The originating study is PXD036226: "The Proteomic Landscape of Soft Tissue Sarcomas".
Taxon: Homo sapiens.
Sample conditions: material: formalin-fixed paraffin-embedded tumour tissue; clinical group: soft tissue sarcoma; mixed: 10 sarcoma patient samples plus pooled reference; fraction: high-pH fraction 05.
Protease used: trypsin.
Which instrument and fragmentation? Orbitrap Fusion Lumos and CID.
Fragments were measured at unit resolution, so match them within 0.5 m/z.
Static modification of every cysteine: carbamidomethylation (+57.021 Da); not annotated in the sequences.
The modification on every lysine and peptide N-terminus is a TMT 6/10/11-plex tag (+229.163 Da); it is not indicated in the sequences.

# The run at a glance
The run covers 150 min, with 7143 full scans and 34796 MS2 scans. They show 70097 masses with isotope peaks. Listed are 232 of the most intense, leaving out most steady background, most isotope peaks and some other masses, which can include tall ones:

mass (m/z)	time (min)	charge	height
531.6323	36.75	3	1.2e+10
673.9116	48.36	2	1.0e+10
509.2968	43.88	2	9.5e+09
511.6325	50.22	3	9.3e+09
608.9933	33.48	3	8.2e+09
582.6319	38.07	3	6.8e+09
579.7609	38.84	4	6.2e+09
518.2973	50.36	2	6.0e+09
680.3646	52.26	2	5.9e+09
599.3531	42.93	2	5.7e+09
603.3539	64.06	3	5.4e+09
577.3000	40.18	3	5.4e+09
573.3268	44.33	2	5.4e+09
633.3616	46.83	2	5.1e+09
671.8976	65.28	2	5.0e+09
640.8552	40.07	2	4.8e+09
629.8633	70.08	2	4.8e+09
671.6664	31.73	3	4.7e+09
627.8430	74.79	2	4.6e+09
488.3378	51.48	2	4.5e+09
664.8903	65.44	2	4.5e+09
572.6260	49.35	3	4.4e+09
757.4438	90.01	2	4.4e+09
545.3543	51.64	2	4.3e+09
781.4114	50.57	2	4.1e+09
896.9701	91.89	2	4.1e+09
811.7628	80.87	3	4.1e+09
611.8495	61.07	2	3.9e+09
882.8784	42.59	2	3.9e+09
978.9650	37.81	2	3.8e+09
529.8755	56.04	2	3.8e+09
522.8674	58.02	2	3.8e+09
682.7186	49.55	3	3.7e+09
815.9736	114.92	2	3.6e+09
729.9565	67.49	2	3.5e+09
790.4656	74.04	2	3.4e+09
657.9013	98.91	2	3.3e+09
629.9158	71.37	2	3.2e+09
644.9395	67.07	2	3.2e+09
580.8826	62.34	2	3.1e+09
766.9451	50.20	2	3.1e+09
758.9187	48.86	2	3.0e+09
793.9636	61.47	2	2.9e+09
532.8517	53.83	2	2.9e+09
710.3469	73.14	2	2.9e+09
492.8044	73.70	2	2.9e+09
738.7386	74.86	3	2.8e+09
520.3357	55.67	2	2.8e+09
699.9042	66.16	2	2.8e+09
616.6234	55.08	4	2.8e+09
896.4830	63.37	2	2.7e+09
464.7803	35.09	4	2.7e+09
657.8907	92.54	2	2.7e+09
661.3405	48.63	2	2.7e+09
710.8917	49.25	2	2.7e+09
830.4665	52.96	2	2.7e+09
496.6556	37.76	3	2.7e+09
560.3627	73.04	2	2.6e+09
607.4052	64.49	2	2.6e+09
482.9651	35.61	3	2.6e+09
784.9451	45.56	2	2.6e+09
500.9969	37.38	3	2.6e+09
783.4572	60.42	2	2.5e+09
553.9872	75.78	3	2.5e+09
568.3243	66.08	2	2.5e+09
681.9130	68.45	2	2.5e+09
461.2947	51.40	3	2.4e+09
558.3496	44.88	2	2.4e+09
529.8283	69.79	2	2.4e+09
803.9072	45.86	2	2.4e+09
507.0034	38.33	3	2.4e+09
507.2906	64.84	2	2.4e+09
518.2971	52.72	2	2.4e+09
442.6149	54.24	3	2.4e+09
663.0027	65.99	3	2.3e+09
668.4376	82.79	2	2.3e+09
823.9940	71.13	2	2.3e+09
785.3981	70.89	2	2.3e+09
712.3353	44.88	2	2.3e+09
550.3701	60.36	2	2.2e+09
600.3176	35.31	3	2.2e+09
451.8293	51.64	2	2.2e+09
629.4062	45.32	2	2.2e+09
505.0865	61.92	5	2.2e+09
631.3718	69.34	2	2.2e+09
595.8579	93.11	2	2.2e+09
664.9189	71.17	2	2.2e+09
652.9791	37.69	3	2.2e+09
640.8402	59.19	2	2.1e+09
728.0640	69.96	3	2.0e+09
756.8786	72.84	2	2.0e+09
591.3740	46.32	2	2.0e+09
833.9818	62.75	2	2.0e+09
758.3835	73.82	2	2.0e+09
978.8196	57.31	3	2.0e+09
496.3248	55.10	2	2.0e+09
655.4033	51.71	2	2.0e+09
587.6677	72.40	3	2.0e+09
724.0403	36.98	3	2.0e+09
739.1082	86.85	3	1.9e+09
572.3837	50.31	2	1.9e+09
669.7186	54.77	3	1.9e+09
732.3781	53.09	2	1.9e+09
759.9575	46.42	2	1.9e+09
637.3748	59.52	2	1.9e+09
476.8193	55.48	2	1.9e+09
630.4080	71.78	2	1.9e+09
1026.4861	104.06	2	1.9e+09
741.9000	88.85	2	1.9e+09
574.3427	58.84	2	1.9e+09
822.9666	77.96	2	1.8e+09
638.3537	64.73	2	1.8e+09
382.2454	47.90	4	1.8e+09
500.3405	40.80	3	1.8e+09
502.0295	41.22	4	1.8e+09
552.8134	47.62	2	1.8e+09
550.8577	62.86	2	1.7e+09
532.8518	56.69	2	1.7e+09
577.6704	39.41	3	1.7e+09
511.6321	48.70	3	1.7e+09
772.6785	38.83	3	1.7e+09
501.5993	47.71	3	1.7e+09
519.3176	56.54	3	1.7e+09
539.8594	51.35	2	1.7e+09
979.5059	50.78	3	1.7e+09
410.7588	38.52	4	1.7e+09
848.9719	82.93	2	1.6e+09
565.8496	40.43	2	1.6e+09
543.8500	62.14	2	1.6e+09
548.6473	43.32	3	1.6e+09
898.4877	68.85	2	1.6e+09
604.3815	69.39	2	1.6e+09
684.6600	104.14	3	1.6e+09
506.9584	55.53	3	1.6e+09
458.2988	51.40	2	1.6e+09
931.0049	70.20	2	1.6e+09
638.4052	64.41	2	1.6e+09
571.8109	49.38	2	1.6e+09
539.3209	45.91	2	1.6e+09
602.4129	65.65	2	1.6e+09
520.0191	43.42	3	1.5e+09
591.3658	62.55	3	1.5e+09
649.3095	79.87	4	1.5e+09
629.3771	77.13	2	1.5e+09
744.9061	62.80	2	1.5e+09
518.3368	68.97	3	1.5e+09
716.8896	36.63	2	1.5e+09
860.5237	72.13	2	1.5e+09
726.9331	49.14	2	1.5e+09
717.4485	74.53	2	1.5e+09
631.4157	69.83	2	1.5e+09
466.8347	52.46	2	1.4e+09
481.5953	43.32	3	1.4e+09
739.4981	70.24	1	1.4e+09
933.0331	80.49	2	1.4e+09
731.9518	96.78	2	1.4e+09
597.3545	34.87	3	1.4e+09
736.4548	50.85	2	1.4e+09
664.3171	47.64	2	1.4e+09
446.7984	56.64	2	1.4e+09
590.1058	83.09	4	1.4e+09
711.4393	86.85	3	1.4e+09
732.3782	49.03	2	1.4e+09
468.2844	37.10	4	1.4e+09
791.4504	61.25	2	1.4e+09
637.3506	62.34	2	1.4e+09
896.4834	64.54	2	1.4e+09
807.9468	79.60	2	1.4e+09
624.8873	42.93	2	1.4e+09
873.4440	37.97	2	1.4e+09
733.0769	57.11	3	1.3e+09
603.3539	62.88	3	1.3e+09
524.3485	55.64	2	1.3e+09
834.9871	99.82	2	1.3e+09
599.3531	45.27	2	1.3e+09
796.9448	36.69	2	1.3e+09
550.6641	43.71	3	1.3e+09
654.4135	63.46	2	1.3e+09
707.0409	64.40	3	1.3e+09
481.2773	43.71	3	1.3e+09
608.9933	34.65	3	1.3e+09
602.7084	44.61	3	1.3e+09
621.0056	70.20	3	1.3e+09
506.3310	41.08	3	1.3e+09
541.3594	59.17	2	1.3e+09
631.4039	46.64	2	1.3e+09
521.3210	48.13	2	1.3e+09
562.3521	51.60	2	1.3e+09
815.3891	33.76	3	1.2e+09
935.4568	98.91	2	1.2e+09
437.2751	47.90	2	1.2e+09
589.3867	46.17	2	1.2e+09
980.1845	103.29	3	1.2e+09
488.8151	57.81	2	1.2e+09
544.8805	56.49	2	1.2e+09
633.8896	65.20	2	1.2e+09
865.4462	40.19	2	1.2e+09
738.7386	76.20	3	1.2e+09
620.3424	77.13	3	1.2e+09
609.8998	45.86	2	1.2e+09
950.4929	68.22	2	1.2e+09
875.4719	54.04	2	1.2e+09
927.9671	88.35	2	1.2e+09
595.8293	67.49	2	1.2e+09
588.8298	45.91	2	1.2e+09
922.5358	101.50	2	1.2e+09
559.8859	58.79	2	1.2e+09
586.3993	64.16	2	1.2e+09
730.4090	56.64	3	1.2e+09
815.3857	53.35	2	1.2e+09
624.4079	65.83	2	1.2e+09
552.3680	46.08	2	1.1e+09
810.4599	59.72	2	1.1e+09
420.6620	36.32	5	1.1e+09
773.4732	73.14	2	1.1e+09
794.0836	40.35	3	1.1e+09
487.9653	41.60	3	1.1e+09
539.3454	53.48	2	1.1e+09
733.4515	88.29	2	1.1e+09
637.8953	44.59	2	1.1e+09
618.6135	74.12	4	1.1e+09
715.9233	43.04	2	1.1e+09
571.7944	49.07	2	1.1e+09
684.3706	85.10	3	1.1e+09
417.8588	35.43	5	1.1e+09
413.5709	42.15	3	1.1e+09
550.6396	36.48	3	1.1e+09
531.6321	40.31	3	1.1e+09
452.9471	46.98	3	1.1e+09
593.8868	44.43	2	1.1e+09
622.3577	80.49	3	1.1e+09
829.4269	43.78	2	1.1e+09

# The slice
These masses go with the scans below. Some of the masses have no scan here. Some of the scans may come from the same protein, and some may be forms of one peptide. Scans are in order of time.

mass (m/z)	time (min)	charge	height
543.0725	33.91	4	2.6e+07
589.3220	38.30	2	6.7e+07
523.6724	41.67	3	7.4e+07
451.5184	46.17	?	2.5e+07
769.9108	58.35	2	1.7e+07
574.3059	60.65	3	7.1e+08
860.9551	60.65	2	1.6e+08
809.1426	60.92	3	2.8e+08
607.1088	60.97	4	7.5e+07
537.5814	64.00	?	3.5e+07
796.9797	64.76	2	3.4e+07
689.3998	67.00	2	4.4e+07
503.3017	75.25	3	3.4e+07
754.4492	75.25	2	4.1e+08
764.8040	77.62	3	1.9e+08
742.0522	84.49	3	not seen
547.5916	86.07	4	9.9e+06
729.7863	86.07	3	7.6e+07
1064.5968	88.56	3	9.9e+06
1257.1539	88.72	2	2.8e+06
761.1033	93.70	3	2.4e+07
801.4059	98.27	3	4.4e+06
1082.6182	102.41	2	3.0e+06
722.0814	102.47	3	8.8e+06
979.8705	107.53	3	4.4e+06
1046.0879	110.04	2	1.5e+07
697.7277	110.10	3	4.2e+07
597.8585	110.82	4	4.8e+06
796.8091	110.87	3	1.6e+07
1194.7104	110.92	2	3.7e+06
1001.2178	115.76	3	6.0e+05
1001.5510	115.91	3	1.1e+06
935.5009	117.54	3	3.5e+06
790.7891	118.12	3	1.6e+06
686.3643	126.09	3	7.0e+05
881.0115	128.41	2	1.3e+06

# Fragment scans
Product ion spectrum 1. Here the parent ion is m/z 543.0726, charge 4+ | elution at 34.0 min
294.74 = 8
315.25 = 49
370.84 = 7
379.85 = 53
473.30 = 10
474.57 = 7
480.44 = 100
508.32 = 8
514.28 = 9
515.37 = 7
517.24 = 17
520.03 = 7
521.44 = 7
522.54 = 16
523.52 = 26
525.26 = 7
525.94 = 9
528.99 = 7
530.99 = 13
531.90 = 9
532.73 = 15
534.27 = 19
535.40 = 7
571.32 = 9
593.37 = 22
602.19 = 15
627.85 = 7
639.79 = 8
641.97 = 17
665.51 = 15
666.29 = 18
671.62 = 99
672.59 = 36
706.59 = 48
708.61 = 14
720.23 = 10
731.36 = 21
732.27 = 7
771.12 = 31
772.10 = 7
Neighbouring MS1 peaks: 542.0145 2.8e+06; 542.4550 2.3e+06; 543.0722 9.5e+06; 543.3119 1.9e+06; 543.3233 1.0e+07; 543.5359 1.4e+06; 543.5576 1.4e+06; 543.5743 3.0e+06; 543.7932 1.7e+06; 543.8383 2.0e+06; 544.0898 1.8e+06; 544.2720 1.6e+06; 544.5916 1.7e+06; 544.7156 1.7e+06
Peak identities:
315.25	y3++
379.85	y4++
671.62	y7++
720.23	y8++
480.44	y8+++
523.52	y9+++
473.30	b3
602.19	b4
731.36	b5
593.37	b7++
641.97	b8++
706.59	b9++
771.12	b10++
514.28	y2-H2O
732.27	b5 iso1
Possible sequences:
1) GSVEEPKPEEPKR (firm, 99%)
Source protein: A-kinase anchor protein 12 (AKAP12, Q02952)

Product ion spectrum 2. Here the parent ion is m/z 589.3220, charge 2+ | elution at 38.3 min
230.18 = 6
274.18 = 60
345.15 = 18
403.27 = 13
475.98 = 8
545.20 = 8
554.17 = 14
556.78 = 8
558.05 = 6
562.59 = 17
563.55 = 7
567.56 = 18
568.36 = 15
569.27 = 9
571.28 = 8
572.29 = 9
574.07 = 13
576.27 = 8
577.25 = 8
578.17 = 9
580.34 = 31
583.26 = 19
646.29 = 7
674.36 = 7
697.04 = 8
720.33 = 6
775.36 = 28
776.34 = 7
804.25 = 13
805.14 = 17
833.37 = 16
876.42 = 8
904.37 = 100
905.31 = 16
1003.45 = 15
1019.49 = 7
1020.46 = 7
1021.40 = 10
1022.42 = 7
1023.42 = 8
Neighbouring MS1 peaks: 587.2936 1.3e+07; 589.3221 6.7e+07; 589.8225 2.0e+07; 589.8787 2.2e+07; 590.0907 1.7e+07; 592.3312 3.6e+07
Peak identities:
274.18	y2
403.27	y3
720.33	y6
833.37	y7
345.15	b1
545.20	b3
646.29	b4
775.36	b5
904.37	b6
1003.45	b7
876.42	a6
580.34	prec-H2O++
776.34	b5 iso1
905.31	b6 iso1
Possible sequences:
1) DLSTEEVR (firm, 99%)
Source protein: Microtubule-associated protein 1A (MAP1A, P78559)

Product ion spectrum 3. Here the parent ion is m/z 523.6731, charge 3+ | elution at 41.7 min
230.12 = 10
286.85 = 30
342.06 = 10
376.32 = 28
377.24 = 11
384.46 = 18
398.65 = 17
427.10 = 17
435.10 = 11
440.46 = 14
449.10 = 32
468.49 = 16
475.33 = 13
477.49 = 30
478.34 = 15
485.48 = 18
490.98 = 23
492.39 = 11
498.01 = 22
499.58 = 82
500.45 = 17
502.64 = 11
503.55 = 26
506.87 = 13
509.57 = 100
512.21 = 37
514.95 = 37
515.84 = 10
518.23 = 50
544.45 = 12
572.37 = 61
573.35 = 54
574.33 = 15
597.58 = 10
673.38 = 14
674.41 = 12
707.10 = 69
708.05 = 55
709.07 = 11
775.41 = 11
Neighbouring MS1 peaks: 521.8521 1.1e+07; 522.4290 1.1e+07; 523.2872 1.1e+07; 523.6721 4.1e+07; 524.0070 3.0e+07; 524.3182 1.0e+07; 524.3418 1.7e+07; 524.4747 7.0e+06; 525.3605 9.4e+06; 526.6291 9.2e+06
Peak identities:
376.32	y1
475.33	y2
572.37	y3
286.85	y3++
673.38	y4
449.10	b6++
499.58	b7++
597.58	b9++
Possible sequences:
1) RAPQITTPVK (firm, 99%)
Source protein: Reticulon-1 (RTN1, Q16799)

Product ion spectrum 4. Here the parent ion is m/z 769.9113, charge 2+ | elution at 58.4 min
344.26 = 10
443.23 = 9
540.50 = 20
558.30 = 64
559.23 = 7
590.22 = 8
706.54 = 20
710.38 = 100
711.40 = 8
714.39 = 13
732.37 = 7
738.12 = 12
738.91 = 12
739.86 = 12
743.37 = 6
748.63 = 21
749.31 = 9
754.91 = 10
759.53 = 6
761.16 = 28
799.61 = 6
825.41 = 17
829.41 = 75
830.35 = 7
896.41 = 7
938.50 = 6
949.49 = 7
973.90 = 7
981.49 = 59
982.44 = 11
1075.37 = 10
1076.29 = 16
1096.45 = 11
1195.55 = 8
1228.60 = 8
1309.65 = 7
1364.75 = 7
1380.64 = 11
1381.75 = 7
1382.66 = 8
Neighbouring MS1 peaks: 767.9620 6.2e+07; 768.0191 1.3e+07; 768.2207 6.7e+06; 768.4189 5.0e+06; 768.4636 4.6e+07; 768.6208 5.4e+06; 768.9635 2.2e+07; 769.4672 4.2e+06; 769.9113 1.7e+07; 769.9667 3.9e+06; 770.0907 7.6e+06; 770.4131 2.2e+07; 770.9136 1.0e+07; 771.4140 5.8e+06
Peak identities:
710.38	y6
825.41	y7
981.49	y9
1096.45	y10
1195.55	y11
344.26	b1
443.23	b2
558.30	b3
714.39	b5
829.41	b6
1364.75	b11
761.16	prec-H2O++
559.23	b3 iso1
711.40	y6 iso1
830.35	b6 iso1
982.44	y9 iso1
Possible sequences:
1) NVDGVN(+0.98)YASITR (firm, 99%)
Source protein: Cathepsin Z (CTSZ, Q9UBR2)

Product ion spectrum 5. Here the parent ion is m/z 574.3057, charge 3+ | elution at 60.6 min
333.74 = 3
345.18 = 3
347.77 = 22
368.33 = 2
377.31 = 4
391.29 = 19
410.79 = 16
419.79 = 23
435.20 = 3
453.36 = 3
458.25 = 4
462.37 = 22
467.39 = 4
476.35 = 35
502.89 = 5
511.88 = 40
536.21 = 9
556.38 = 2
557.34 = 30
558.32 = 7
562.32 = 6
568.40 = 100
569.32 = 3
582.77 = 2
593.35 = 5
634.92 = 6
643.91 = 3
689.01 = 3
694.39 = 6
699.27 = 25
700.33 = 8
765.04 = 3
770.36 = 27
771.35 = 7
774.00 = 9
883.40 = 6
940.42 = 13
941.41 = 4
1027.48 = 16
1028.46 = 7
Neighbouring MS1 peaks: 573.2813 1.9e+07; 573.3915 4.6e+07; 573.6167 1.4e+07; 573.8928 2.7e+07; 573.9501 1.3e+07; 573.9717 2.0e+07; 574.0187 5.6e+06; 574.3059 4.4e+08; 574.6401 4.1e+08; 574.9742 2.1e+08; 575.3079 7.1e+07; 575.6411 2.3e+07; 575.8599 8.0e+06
Peak identities:
435.20	y3
536.21	y4
699.27	y5
770.36	y6
883.40	y7
940.42	y8
1027.48	y9
582.77	y10++
689.01	y12++
345.18	b1
458.25	b2
557.34	b3
694.39	b4
347.77	b4++
391.29	b5++
419.79	b6++
476.35	b7++
511.88	b8++
593.35	b9++
643.91	b10++
774.00	b12++
410.79	b6-H2O++
467.39	b7-H2O++
502.89	b8-H2O++
634.92	b10-H2O++
568.40	prec-H2O+++
558.32	b3 iso1
771.35	y6 iso1
941.41	y8 iso1
1028.46	y9 iso1
Possible sequences:
1) DIVHSGLAYTMER (firm, 99%)
Source protein: Glutamate dehydrogenase 1, mitochondrial (GLUD1, P00367)

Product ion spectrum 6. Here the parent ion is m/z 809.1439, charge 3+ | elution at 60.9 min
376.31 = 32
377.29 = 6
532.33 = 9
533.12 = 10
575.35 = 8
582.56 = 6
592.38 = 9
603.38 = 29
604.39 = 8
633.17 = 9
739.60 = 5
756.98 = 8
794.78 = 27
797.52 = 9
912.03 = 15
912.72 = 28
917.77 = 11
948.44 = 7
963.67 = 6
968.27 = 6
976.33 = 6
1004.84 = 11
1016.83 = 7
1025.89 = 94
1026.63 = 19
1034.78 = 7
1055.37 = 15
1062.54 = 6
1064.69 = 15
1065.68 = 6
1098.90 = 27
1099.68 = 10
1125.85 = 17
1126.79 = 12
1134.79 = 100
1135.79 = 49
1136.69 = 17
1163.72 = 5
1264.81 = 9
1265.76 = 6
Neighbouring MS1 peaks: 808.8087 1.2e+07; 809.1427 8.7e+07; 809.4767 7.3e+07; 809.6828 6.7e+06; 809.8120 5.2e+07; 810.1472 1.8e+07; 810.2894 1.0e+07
Peak identities: -
Possible sequences: none found

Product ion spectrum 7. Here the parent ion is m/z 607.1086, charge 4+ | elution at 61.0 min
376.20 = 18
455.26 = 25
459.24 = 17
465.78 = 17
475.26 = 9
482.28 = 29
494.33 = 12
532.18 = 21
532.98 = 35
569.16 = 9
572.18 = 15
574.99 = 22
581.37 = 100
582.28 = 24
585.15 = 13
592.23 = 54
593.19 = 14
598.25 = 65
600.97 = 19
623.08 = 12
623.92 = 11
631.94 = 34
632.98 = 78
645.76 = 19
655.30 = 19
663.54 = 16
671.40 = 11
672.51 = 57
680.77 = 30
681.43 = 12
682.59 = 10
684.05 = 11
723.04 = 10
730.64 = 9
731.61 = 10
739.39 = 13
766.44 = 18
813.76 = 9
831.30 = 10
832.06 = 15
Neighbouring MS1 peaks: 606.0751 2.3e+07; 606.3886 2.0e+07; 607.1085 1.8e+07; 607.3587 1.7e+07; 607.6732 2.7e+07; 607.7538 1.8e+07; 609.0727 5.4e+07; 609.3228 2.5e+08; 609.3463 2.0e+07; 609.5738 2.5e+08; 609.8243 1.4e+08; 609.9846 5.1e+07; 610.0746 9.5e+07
Peak identities: -
Possible sequences: not identified

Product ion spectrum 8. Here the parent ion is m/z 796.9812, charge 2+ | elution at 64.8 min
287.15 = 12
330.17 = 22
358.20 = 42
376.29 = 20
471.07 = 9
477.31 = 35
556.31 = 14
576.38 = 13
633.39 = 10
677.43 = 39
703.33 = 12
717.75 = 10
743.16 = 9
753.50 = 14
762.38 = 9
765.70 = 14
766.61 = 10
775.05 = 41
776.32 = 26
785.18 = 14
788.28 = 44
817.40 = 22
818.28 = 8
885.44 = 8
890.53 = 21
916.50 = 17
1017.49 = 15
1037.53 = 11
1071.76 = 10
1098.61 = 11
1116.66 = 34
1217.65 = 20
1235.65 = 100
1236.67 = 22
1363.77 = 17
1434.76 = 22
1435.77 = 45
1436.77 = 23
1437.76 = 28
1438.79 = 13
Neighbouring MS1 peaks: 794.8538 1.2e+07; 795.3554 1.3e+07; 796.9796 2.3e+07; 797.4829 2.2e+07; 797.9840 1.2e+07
Peak identities:
376.29	y1
477.31	y2
576.38	y3
677.43	y4
890.53	y6
1037.53	y7
1235.65	y9
287.15	b1
358.20	b2
556.31	b4
703.33	b5
817.40	b6
916.50	b7
1017.49	b8
1116.66	b9
1217.65	b10
1098.61	b9-H2O
330.17	a2
788.28	prec-H2O++
818.28	b6 iso1
1236.67	y9 iso1
Possible sequences:
1) GAPTFNVTVTK (firm, 99%)
Source protein: Profilin-1 (PFN1, P07737)

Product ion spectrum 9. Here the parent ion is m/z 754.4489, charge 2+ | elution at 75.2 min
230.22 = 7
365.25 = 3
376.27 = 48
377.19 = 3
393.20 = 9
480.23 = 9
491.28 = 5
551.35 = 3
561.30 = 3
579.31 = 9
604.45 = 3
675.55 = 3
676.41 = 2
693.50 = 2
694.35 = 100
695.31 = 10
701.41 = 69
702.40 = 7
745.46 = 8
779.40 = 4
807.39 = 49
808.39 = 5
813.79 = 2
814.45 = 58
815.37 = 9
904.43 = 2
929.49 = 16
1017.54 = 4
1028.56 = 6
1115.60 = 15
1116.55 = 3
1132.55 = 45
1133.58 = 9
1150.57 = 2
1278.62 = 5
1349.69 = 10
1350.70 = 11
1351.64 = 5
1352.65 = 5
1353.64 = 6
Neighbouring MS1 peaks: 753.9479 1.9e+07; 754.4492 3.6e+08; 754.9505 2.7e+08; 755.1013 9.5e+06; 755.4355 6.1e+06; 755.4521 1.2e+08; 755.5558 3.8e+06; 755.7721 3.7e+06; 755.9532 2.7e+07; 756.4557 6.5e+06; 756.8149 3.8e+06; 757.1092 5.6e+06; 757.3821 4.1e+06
Peak identities:
376.27	y1
491.28	y2
604.45	y3
701.41	y4
814.45	y5
929.49	y6
1028.56	y7
1115.60	y8
393.20	b1
480.23	b2
579.31	b3
694.35	b4
807.39	b5
904.43	b6
1017.54	b7
1132.55	b8
561.30	b3-H2O
365.25	a1
551.35	a3
779.40	a5
745.46	prec-H2O++
377.19	y1 iso1
695.31	b4 iso1
702.40	y4 iso1
808.39	b5 iso1
815.37	y5 iso1
1116.55	y8 iso1
1133.58	b8 iso1
Possible sequences:
1) YSVDIPLDK (firm, 99%)
Source protein: Large ribosomal subunit protein eL27 (RPL27, P61353)

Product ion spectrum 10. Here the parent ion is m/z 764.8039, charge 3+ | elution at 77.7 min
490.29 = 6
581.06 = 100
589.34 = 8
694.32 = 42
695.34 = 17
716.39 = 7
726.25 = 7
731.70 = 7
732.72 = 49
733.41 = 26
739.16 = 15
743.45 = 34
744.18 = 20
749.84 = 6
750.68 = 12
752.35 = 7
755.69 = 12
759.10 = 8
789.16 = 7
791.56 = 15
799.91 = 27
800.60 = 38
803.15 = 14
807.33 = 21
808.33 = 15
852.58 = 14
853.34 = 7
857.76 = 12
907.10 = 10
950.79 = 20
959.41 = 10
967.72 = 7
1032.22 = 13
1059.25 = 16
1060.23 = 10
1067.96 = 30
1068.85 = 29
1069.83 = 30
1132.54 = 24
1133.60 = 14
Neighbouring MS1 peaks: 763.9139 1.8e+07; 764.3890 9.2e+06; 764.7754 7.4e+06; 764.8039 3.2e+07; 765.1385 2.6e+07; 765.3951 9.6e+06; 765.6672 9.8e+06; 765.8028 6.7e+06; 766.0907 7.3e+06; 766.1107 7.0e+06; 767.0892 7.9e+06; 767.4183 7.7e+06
Peak identities: -
Possible sequences: unknown

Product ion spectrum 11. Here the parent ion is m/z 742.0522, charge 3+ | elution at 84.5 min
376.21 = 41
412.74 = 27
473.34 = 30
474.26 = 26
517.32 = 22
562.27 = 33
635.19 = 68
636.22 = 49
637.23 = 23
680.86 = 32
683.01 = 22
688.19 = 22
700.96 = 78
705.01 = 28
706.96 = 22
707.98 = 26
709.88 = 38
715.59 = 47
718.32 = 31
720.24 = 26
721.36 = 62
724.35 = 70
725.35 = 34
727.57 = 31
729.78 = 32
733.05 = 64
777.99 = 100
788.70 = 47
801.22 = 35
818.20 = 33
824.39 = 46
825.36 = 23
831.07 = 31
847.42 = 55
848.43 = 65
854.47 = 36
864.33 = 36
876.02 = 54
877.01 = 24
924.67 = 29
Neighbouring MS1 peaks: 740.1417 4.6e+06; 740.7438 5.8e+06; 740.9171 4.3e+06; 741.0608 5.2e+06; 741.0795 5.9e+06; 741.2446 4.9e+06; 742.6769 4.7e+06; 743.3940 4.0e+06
Peak identities: -
Possible sequences: unknown

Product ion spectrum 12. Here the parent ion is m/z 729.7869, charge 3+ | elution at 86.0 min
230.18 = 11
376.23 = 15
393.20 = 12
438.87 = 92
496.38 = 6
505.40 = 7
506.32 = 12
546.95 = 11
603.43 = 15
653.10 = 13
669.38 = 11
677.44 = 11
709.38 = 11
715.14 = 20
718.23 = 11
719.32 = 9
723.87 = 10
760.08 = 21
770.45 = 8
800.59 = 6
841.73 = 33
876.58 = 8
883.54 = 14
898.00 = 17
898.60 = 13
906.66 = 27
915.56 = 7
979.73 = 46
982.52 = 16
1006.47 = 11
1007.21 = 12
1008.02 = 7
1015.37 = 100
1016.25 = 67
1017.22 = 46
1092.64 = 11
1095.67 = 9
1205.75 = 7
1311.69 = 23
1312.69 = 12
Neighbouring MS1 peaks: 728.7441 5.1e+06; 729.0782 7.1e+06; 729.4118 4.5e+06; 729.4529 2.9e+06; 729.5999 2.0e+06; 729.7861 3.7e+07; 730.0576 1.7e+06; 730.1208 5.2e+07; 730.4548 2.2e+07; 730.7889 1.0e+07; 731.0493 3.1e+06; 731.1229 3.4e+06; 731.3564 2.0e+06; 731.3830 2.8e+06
Peak identities:
376.23	y1
876.58	y3
438.87	y3++
496.38	y4++
1092.64	y5
546.95	y5++
1205.75	y6
603.43	y6++
653.10	y7++
709.38	y8++
760.08	y9++
841.73	y10++
393.20	b1
506.32	b2
669.38	b3
770.45	b4
883.54	b5
982.52	b6
1095.67	b7
1311.69	b9
906.66	b11++
723.87	prec-H2O+++
1312.69	b9 iso1
Possible sequences:
1) YLYTLVITDKE(+14.02)K (good, 90%)
Source protein: Large ribosomal subunit protein eL38 (RPL38, P63173)

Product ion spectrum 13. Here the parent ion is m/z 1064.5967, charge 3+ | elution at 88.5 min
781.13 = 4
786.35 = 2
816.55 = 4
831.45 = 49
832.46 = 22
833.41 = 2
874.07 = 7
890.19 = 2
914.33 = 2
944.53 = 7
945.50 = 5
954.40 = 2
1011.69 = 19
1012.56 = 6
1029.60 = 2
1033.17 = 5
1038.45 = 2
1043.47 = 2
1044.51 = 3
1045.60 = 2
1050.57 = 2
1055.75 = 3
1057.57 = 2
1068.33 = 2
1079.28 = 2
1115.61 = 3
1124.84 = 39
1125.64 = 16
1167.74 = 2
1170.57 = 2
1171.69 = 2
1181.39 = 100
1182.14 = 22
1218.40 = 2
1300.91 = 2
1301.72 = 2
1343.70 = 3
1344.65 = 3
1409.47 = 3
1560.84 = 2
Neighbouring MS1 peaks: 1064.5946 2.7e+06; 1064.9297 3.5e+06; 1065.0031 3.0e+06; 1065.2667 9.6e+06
Peak identities:
831.45	y6
1057.57	y8
1170.57	y9
1044.51	y17++
874.07	b12++
1011.69	b14++
1068.33	b15++
1124.84	b16++
1181.39	b17++
1115.61	b16-H2O++
832.46	y6 iso1
Possible sequences:
1) AKPYEGSILE(+14.02)ADCDILIPAASEK (speculative, 15%)
2) AKPYE(+14.02)GSILEADCDILIPAASEK (speculative, 15%)
Source protein: Glutamate dehydrogenase 1, mitochondrial (GLUD1, P00367), if the peptide is right

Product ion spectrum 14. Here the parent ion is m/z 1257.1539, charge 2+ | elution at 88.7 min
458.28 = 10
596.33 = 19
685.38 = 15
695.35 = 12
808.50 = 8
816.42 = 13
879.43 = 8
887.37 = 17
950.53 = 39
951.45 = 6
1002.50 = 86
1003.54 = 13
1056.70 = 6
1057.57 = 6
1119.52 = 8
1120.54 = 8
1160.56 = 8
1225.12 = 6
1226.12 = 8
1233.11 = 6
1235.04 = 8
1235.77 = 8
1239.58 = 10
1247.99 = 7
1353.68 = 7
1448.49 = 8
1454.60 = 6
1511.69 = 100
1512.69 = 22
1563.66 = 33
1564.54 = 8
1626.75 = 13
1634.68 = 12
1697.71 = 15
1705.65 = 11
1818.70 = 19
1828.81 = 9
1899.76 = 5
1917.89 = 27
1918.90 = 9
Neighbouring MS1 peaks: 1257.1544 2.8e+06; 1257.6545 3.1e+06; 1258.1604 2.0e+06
Peak identities:
596.33	y3
695.35	y4
808.50	y5
879.43	y6
950.53	y7
1353.68	y10
1454.60	y11
1511.69	y12
1626.75	y13
1697.71	y14
1828.81	y15
458.28	b2
685.38	b4
816.42	b5
887.37	b6
1002.50	b7
1160.56	b9
1448.49	b11
1563.66	b12
1634.68	b13
1705.65	b14
1818.70	b15
1917.89	b16
1899.76	b16-H2O
1247.99	prec-H2O++
951.45	y7 iso1
1003.54	b7 iso1
1512.69	y12 iso1
1564.54	b12 iso1
1918.90	b16 iso1
Possible sequences:
1) IDNLMADGTCQDAAIVGYK (firm, 99%)
Source protein: Profilin-1 (PFN1, P07737)

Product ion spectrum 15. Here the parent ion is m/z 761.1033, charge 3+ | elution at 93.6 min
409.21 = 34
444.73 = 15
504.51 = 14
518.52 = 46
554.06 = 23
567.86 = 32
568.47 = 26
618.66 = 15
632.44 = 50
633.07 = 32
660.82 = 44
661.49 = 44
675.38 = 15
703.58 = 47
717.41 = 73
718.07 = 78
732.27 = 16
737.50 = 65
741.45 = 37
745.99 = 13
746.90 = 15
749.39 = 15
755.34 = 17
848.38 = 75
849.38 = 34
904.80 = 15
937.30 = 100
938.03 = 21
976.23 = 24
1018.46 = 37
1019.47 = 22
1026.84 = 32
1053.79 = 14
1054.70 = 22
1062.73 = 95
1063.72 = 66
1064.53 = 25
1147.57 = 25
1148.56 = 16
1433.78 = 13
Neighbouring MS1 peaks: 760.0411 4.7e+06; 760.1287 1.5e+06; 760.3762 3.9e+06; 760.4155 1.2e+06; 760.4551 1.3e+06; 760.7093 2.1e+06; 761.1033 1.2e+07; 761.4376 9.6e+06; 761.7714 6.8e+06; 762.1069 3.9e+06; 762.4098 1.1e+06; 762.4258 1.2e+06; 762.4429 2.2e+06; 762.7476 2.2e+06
Peak identities: -
Possible sequences: no reliable match

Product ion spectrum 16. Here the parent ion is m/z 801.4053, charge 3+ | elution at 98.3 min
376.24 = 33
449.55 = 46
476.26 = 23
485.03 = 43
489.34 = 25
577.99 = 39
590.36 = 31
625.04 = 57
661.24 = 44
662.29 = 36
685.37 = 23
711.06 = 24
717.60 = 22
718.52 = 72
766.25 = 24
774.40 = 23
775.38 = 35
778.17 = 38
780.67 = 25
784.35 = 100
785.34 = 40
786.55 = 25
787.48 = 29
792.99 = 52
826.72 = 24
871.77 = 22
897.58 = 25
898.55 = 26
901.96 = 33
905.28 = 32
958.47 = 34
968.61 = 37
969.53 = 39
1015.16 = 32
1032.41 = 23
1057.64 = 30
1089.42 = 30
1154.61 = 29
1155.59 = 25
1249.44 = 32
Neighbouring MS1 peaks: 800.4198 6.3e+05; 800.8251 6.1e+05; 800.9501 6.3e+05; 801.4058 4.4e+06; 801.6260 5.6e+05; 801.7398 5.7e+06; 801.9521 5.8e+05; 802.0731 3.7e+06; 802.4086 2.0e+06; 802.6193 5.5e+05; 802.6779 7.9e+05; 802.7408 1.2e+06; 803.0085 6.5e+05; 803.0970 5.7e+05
Peak identities:
476.26	y3
662.29	y5
775.38	y6
1032.41	y8
1089.42	y9
1249.44	y10
625.04	y10++
661.24	y11++
717.60	y12++
685.37	b5
784.35	b6
897.58	b7
968.61	b8
785.34	b6 iso1
Possible sequences:
1) DLGGIVLANACGPCIGQ(+0.98)WDR (fair, 70%)
2) DLGGIVLAN(+0.98)ACGPCIGQWDR (speculative, 10%)
Source protein: Aconitate hydratase, mitochondrial (ACO2, Q99798), if the peptide is right

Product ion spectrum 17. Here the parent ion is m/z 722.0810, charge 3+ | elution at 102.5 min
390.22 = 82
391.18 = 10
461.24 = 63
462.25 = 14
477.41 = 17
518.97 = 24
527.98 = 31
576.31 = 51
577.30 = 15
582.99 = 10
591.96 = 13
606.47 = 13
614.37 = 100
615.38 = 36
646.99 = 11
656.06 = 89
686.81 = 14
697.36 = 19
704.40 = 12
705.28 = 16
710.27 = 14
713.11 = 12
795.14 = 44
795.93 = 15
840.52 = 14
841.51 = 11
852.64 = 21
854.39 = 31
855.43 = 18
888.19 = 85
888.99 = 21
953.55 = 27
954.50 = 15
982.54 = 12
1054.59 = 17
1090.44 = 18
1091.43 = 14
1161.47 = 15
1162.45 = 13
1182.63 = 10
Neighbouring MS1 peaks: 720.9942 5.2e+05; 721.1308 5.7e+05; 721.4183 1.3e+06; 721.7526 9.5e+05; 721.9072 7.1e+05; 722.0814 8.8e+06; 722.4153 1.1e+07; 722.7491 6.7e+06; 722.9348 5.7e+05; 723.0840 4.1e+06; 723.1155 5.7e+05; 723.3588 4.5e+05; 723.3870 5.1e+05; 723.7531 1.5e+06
Peak identities: -
Possible sequences: no peptide assigned

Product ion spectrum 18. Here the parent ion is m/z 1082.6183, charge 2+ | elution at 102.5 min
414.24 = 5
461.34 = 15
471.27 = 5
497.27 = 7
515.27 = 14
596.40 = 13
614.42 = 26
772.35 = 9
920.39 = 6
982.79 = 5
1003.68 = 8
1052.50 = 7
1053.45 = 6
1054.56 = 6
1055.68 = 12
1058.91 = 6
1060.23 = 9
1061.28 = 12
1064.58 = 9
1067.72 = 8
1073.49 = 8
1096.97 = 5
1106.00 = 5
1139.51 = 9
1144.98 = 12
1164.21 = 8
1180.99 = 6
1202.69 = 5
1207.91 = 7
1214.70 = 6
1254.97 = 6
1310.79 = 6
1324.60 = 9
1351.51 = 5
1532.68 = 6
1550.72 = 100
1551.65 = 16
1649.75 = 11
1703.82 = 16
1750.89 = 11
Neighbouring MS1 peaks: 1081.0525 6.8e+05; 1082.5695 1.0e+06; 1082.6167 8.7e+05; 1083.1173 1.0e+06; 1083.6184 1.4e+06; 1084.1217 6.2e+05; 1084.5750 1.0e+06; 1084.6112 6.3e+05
Peak identities: -
Possible sequences: not identified

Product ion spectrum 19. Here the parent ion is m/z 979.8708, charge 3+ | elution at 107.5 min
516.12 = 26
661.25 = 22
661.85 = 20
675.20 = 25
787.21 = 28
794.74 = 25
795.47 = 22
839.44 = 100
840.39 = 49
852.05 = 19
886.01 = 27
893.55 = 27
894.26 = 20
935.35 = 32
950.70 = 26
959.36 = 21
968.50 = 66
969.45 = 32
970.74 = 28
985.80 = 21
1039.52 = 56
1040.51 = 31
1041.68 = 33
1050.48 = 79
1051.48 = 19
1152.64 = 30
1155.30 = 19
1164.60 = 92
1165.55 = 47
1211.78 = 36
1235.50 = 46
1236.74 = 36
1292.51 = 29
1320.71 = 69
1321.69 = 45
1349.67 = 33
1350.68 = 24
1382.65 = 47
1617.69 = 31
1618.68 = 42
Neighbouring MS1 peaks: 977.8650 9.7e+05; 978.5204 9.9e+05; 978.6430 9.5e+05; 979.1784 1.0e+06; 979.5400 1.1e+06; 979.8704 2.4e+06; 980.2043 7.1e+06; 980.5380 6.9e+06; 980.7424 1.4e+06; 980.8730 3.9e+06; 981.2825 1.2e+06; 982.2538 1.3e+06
Peak identities:
516.12	y4
839.44	y7
968.50	y8
1039.52	y9
1152.64	y10
1320.71	y12
794.74	y15++
852.05	y17++
1164.60	b8
1235.50	b9
1292.51	b10
1349.67	b11
1617.69	b14
893.55	b16++
985.80	b18++
1050.48	b19++
1155.30	b21++
1211.78	b22++
1382.65	b25++
840.39	y7 iso1
969.45	y8 iso1
1040.51	y9 iso1
1165.55	b8 iso1
1321.69	y12 iso1
1350.68	b11 iso1
Possible sequences:
1) MEYDGILIAGGPGNPALAEPLIQNVR (good, 90%)
Source protein: Carbamoyl-phosphate synthase [ammonia], mitochondrial (CPS1, P31327)

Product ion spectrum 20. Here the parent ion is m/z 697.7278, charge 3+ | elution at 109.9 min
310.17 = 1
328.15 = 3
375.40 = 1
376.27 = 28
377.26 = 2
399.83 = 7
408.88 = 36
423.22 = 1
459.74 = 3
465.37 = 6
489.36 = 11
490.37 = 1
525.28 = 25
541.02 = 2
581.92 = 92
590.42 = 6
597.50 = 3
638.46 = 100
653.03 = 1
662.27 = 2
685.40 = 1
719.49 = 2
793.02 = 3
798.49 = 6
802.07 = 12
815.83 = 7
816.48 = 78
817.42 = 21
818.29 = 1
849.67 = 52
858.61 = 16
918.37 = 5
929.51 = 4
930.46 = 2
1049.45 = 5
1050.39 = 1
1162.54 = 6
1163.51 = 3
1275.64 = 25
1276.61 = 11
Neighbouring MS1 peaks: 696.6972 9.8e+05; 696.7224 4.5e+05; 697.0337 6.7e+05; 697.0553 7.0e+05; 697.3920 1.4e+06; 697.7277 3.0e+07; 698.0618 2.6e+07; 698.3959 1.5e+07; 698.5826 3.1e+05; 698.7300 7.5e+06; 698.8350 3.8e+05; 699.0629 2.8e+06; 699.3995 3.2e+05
Peak identities:
376.27	y1
489.36	y2
590.42	y3
719.49	y4
816.48	y5
408.88	y5++
929.51	y6
465.37	y6++
918.37	b6
459.74	b6++
1049.45	b7
525.28	b7++
1162.54	b8
581.92	b8++
1275.64	b9
638.46	b9++
802.07	b12++
858.61	b13++
798.49	y5-H2O
849.67	b13-H2O++
377.26	y1 iso1
817.42	y5 iso1
930.46	y6 iso1
1050.39	b7 iso1
1163.51	b8 iso1
1276.61	b9 iso1
Possible sequences:
1) MEEVEAMLLPETLK (firm, 99%)
Source protein: Alpha-1-antichymotrypsin (SERPINA3, P01011)

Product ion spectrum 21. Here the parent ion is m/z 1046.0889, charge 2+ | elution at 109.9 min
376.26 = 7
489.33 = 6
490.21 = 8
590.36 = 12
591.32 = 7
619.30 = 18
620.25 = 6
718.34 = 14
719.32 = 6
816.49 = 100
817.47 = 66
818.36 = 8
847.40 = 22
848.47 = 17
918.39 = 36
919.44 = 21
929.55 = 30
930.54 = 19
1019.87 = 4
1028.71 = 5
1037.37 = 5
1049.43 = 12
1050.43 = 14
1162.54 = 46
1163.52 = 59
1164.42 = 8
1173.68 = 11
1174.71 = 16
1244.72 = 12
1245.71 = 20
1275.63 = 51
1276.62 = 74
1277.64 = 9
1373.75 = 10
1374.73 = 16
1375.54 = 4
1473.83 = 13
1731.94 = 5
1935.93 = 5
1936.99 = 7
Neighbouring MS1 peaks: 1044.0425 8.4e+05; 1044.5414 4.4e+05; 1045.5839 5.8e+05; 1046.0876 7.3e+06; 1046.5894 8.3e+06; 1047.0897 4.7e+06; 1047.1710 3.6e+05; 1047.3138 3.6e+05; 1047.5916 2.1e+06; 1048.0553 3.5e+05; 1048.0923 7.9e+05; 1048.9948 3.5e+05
The same neutral mass as scan 20, in a different charge state and at about the same time. Recurring here: scan 20's b7, b8, b9, y1, y2, y3, y5 and y6.
Peak identities:
376.26	y1
489.33	y2
590.36	y3
816.49	y5
929.55	y6
1173.68	y8
1244.72	y9
1373.75	y10
490.21	b2
619.30	b3
718.34	b4
847.40	b5
918.39	b6
1049.43	b7
1162.54	b8
1275.63	b9
620.25	b3 iso1
817.47	y5 iso1
919.44	b6 iso1
930.54	y6 iso1
Possible sequences:
1) MEEVEAMLLPETLK (firm, 99%)
Source protein: Alpha-1-antichymotrypsin (SERPINA3, P01011)

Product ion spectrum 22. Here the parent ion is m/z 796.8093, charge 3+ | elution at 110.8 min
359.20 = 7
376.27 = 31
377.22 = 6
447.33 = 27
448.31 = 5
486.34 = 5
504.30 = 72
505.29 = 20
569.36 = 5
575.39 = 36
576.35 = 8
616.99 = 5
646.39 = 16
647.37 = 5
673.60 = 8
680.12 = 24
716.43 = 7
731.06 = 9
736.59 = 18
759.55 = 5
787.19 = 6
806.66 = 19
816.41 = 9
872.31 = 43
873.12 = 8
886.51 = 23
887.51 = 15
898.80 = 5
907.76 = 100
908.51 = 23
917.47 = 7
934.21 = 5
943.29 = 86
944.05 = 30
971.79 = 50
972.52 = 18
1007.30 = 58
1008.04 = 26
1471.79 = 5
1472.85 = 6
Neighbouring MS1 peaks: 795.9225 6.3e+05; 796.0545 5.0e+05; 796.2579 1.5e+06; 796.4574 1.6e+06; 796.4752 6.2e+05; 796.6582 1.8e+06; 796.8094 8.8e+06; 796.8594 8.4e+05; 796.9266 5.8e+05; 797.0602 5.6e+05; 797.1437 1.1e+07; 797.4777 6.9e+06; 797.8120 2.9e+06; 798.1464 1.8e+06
Peak identities:
376.27	y1
447.33	y2
504.30	y3
575.39	y4
646.39	y5
759.55	y6
816.41	y7
917.47	y8
569.36	b3
716.43	b4
886.51	b6
680.12	b11++
1471.79	b12
736.59	b12++
787.19	b13++
872.31	b15++
907.76	b16++
943.29	b17++
971.79	b18++
1007.30	b19++
486.34	y3-H2O
806.66	b14-H2O++
934.21	b17-H2O++
377.22	y1 iso1
448.31	y2 iso1
505.29	y3 iso1
576.35	y4 iso1
647.37	y5 iso1
887.51	b6 iso1
Possible sequences:
1) EPLFGISTGNLITGLAAGAK (firm, 99%)
Source protein: Carbamoyl-phosphate synthase [ammonia], mitochondrial (CPS1, P31327)

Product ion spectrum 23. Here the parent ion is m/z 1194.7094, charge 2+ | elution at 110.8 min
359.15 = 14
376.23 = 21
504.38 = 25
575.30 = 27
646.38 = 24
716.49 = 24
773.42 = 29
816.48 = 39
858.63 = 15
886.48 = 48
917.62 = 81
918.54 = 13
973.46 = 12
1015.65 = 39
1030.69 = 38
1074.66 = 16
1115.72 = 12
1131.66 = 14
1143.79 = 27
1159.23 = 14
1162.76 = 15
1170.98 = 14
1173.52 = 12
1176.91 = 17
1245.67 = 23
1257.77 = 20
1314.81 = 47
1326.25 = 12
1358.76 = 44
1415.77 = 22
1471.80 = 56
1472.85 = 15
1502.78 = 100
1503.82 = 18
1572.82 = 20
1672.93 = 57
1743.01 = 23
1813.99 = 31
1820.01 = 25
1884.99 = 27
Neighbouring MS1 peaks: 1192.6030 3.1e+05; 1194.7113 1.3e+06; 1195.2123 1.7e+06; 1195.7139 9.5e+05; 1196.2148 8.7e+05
The same neutral mass as scan 22, at another charge and at about the same time. Recurring here: that scan's b6, b12, y1, y3, y4, y5, y7 and y8.
Peak identities:
376.23	y1
504.38	y3
575.30	y4
646.38	y5
816.48	y7
917.62	y8
1030.69	y9
1143.79	y10
1257.77	y11
1314.81	y12
1415.77	y13
1502.78	y14
1672.93	y16
1820.01	y17
1015.65	y19++
359.15	b1
716.49	b4
773.42	b5
886.48	b6
973.46	b7
1074.66	b8
1131.66	b9
1245.67	b10
1358.76	b11
1471.80	b12
1572.82	b13
1743.01	b15
1813.99	b16
1884.99	b17
858.63	a6
918.54	y8 iso1
1472.85	b12 iso1
1503.82	y14 iso1
Possible sequences:
1) EPLFGISTGNLITGLAAGAK (firm, 99%)
Source protein: Carbamoyl-phosphate synthase [ammonia], mitochondrial (CPS1, P31327)

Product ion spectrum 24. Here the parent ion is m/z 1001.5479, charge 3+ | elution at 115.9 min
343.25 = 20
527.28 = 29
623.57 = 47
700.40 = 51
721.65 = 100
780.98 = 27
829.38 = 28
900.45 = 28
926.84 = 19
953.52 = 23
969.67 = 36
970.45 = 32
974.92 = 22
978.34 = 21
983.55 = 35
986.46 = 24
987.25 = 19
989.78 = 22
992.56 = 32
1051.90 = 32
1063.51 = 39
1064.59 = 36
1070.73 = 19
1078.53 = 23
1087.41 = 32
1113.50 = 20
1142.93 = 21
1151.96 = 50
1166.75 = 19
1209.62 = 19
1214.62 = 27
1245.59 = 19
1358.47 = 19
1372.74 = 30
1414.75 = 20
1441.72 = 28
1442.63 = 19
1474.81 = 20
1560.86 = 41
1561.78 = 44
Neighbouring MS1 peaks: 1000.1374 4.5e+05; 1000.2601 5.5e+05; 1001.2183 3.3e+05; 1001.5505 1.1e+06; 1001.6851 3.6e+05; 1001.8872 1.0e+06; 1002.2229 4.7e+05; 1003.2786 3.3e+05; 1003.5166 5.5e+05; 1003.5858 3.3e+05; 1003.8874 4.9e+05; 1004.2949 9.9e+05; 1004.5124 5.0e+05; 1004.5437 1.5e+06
Peak identities:
700.40	y6
829.38	y7
900.45	y8
1063.51	y9
1441.72	y13
721.65	y13++
1113.50	y20++
343.25	b1
527.28	b3
1474.81	b12
1561.78	b13
1051.90	b18++
1087.41	b19++
1151.96	b20++
1358.47	b24++
1414.75	b25++
986.46	b8-H2O
1078.53	b19-H2O++
1442.63	y13 iso1
Possible sequences:
1) LPSPPGPQ(+0.98)ELLDSPPALYAEPLDSLR (speculative, 35%)
Source protein: Docking protein 1 (DOK1, Q99704), if the peptide is right

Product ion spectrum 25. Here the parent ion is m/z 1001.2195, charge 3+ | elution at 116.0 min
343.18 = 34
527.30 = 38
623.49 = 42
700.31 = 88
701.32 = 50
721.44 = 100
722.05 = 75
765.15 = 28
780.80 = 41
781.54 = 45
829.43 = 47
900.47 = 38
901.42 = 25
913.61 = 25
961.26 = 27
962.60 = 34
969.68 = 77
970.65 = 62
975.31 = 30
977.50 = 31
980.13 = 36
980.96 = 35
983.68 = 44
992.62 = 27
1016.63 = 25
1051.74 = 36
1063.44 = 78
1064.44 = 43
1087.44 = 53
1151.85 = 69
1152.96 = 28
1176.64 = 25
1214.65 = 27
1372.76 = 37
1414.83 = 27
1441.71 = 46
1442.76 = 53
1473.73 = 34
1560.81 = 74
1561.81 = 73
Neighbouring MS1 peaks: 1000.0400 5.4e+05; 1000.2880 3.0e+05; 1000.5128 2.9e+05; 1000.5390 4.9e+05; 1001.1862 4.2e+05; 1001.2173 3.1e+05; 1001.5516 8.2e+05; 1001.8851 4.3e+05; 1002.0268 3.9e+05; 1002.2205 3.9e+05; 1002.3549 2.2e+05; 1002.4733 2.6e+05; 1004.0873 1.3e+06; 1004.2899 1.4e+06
Peak identities:
700.31	y6
829.43	y7
900.47	y8
1063.44	y9
1176.64	y10
1441.71	y13
765.15	y14++
343.18	b1
527.30	b3
1473.73	b12
1560.81	b13
780.80	b13++
913.61	b16++
1051.74	b18++
1087.44	b19++
1151.85	b20++
961.26	b17-H2O++
721.44	b5 or y13++
701.32	y6 iso1
901.42	y8 iso1
1064.44	y9 iso1
1561.81	b13 iso1
Possible sequences:
1) LPSPPGPQELLDSPPALYAEPLDSLR (good, 90%)
Source protein: Docking protein 1 (DOK1, Q99704)

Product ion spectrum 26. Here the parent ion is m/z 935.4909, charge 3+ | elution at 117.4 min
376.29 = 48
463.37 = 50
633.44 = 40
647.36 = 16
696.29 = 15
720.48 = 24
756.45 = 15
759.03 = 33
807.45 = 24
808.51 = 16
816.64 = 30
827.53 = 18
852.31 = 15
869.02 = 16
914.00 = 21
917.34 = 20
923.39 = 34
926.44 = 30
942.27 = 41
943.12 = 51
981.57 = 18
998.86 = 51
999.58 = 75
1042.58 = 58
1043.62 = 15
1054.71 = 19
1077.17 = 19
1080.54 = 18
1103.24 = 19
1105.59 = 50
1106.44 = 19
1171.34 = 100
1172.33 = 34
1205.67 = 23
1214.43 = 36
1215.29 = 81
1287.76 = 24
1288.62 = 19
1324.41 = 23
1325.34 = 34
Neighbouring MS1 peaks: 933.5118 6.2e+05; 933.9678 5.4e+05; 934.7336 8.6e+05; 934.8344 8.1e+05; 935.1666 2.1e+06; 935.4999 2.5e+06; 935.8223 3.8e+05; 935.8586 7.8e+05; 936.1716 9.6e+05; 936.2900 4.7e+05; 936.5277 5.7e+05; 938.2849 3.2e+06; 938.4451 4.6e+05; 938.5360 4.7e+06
Peak identities:
376.29	y1
463.37	y2
633.44	y4
720.48	y5
807.45	y6
647.36	b10++
869.02	b14++
942.27	b15++
998.86	b16++
1042.58	b17++
1171.34	b20++
1214.43	b21++
1077.17	b18-H2O++
1105.59	b19-H2O++
1205.67	b21-H2O++
808.51	y6 iso1
Possible sequences:
1) VAMQ(+0.98)DATAQM(+15.99)AMLQFISSGLSK picked at isotope +1 (speculative, 15%)
2) VAMQDATAQ(+0.98)M(+15.99)AMLQ(+0.98)FISSGLSK (speculative, 10%)
3) VAMQ(+0.98)DATAQM(+15.99)AMLQ(+0.98)FISSGLSK (speculative, 10%)
4) VAM(+15.99)Q(+0.98)DATAQMAMLQ(+0.98)FISSGLSK (speculative, 10%)
Source protein: Aconitate hydratase, mitochondrial (ACO2, Q99798), if the peptide is right

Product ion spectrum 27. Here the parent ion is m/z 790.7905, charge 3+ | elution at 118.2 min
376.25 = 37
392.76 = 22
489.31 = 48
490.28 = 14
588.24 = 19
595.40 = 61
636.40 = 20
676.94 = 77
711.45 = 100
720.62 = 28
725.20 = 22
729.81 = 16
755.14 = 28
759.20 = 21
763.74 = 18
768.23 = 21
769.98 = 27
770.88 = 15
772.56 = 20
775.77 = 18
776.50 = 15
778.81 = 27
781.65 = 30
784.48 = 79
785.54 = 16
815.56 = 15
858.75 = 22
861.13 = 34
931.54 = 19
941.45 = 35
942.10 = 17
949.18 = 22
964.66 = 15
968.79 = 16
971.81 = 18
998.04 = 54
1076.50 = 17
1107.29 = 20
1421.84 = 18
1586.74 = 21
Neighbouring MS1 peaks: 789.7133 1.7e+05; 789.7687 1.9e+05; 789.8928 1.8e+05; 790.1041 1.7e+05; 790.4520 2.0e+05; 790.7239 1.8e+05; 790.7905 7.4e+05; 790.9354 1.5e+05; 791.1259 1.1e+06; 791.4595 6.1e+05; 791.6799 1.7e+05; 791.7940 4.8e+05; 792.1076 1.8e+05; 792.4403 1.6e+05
Peak identities:
376.25	y1
489.31	y2
588.24	y3
784.48	y5
392.76	y5++
931.54	y6
636.40	b4
1076.50	b8
595.40	b9++
676.94	b10++
720.62	b11++
1586.74	b12
941.45	b15++
998.04	b16++
711.45	b11-H2O++
490.28	y2 iso1
785.54	y5 iso1
Possible sequences:
1) SYGVPDDLLYSFPVVIK (good, 90%)
Source protein: Malate dehydrogenase, cytoplasmic (MDH1, P40925)

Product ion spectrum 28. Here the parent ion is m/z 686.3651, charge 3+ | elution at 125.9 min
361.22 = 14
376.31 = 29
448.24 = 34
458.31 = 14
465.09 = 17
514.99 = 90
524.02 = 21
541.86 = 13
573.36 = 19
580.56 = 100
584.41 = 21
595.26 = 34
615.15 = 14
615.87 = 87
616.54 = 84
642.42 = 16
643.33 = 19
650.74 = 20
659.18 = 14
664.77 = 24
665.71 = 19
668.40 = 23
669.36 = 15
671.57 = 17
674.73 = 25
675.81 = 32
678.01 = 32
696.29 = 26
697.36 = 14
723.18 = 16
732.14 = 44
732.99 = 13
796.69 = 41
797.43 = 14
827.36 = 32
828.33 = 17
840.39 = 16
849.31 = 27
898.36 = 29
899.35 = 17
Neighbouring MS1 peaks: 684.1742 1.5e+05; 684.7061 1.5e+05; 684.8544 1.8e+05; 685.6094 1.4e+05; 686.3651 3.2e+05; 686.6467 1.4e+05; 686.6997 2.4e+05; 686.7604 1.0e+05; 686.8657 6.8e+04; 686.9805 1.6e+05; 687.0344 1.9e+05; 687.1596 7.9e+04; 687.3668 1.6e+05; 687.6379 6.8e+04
Peak identities:
361.22	y3
595.26	y5
696.29	y6
827.36	y7
898.36	y8
524.02	b8++
580.56	b9++
615.87	b10++
732.14	b12++
514.99	b8-H2O++
448.24	y4 or b2
697.36	y6 iso1
828.33	y7 iso1
899.35	y8 iso1
Possible sequences:
1) FAADIISVLAMTM(+15.99)SGER (good, 90%)
Source protein: 26S proteasome non-ATPase regulatory subunit 2 (PSMD2, Q13200)

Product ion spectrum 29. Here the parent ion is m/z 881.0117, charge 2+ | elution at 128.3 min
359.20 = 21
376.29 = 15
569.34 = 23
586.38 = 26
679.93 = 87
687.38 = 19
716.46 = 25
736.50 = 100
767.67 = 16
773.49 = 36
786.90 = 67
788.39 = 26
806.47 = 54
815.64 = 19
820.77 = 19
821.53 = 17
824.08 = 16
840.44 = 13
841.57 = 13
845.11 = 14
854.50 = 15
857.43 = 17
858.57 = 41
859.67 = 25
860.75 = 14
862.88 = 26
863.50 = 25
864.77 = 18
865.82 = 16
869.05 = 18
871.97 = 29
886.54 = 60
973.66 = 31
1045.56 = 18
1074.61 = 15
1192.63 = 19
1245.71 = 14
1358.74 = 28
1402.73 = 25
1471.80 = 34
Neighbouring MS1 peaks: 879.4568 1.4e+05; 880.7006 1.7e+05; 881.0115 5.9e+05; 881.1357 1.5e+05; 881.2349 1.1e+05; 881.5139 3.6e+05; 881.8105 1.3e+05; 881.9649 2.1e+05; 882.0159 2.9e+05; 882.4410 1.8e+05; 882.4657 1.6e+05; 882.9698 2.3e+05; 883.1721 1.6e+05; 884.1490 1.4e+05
Compared with scan 23, the neutral mass is about 627.40 Da lighter. Recurring here: that scan's b4, b5, b6, b7, b8, b10, b11 and b12. Moved by the same mass: scan 23's y12 to 687.38 (y7 here), y13 to 788.39 (y8 here), y16 to 1045.56 (y11 here), y17 to 1192.63 (y12 here).
Peak identities:
687.38	y7
788.39	y8
1045.56	y11
1192.63	y12
1402.73	y14
359.20	b1
569.34	b3
716.46	b4
773.49	b5
886.54	b6
973.66	b7
1074.61	b8
1245.71	b10
1358.74	b11
1471.80	b12
857.43	y9-H2O
871.97	prec-H2O++
Possible sequences:
1) EPLFGISTGNLITGL (firm, 99%)
Source protein: Carbamoyl-phosphate synthase [ammonia], mitochondrial (CPS1, P31327)

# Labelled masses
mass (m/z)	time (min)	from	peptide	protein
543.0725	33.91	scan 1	GSVEEPKPEEPKR	AKAP12
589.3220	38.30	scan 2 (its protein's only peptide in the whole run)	DLSTEEVR	MAP1A (rests on one peptide)
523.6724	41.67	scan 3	RAPQITTPVK	RTN1
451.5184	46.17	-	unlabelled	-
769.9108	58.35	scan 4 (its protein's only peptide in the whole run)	NVDGVN(+0.98)YASITR	CTSZ (rests on one peptide)
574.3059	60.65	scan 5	DIVHSGLAYTMER	GLUD1
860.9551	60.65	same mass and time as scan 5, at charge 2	DIVHSGLAYTMER	GLUD1
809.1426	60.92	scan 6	unlabelled	-
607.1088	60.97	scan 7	unlabelled	-
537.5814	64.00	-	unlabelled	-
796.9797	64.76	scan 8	GAPTFNVTVTK	PFN1
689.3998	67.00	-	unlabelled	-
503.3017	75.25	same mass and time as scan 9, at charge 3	YSVDIPLDK	RPL27
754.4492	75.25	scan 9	YSVDIPLDK	RPL27
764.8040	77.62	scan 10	unlabelled	-
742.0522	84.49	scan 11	unlabelled	-
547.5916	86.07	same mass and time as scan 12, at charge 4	YLYTLVITDKE(+14.02)K	RPL38
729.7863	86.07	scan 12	YLYTLVITDKE(+14.02)K	RPL38
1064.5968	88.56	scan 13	AKPYEGSILE(+14.02)ADCDILIPAASEK (only a guess)	GLUD1, if the peptide is right
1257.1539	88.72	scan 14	IDNLMADGTCQDAAIVGYK	PFN1
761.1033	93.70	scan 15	unlabelled	-
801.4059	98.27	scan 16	DLGGIVLANACGPCIGQ(+0.98)WDR (uncertain)	ACO2, if the peptide is right
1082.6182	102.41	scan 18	unlabelled	-
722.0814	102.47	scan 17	unlabelled	-
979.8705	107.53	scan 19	MEYDGILIAGGPGNPALAEPLIQNVR	CPS1
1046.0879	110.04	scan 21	MEEVEAMLLPETLK	SERPINA3
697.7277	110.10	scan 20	MEEVEAMLLPETLK	SERPINA3
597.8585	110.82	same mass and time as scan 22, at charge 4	EPLFGISTGNLITGLAAGAK	CPS1
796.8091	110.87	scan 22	EPLFGISTGNLITGLAAGAK	CPS1
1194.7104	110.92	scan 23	EPLFGISTGNLITGLAAGAK	CPS1
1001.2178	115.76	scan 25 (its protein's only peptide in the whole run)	LPSPPGPQELLDSPPALYAEPLDSLR	DOK1 (rests on one peptide)
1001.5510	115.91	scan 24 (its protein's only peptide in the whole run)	LPSPPGPQ(+0.98)ELLDSPPALYAEPLDSLR (only a guess)	DOK1, if the peptide is right (rests on one peptide)
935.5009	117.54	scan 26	VAMQ(+0.98)DATAQM(+15.99)AMLQFISSGLSK picked at isotope +1 (only a guess)	ACO2, if the peptide is right
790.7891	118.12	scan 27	SYGVPDDLLYSFPVVIK	MDH1
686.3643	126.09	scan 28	FAADIISVLAMTM(+15.99)SGER	PSMD2
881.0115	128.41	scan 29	EPLFGISTGNLITGL	CPS1

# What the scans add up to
- Scans 8 and 14: 2 peptides of Profilin-1 (PFN1, P07737). These scans cover residues 8-26 and 95-105 of its 140 residues.
- Scans 19, 22, 23 and 29: 3 peptides of Carbamoyl-phosphate synthase [ammonia], mitochondrial (CPS1, P31327). These scans cover residues 254-279 and 288-307 of its 1500 residues.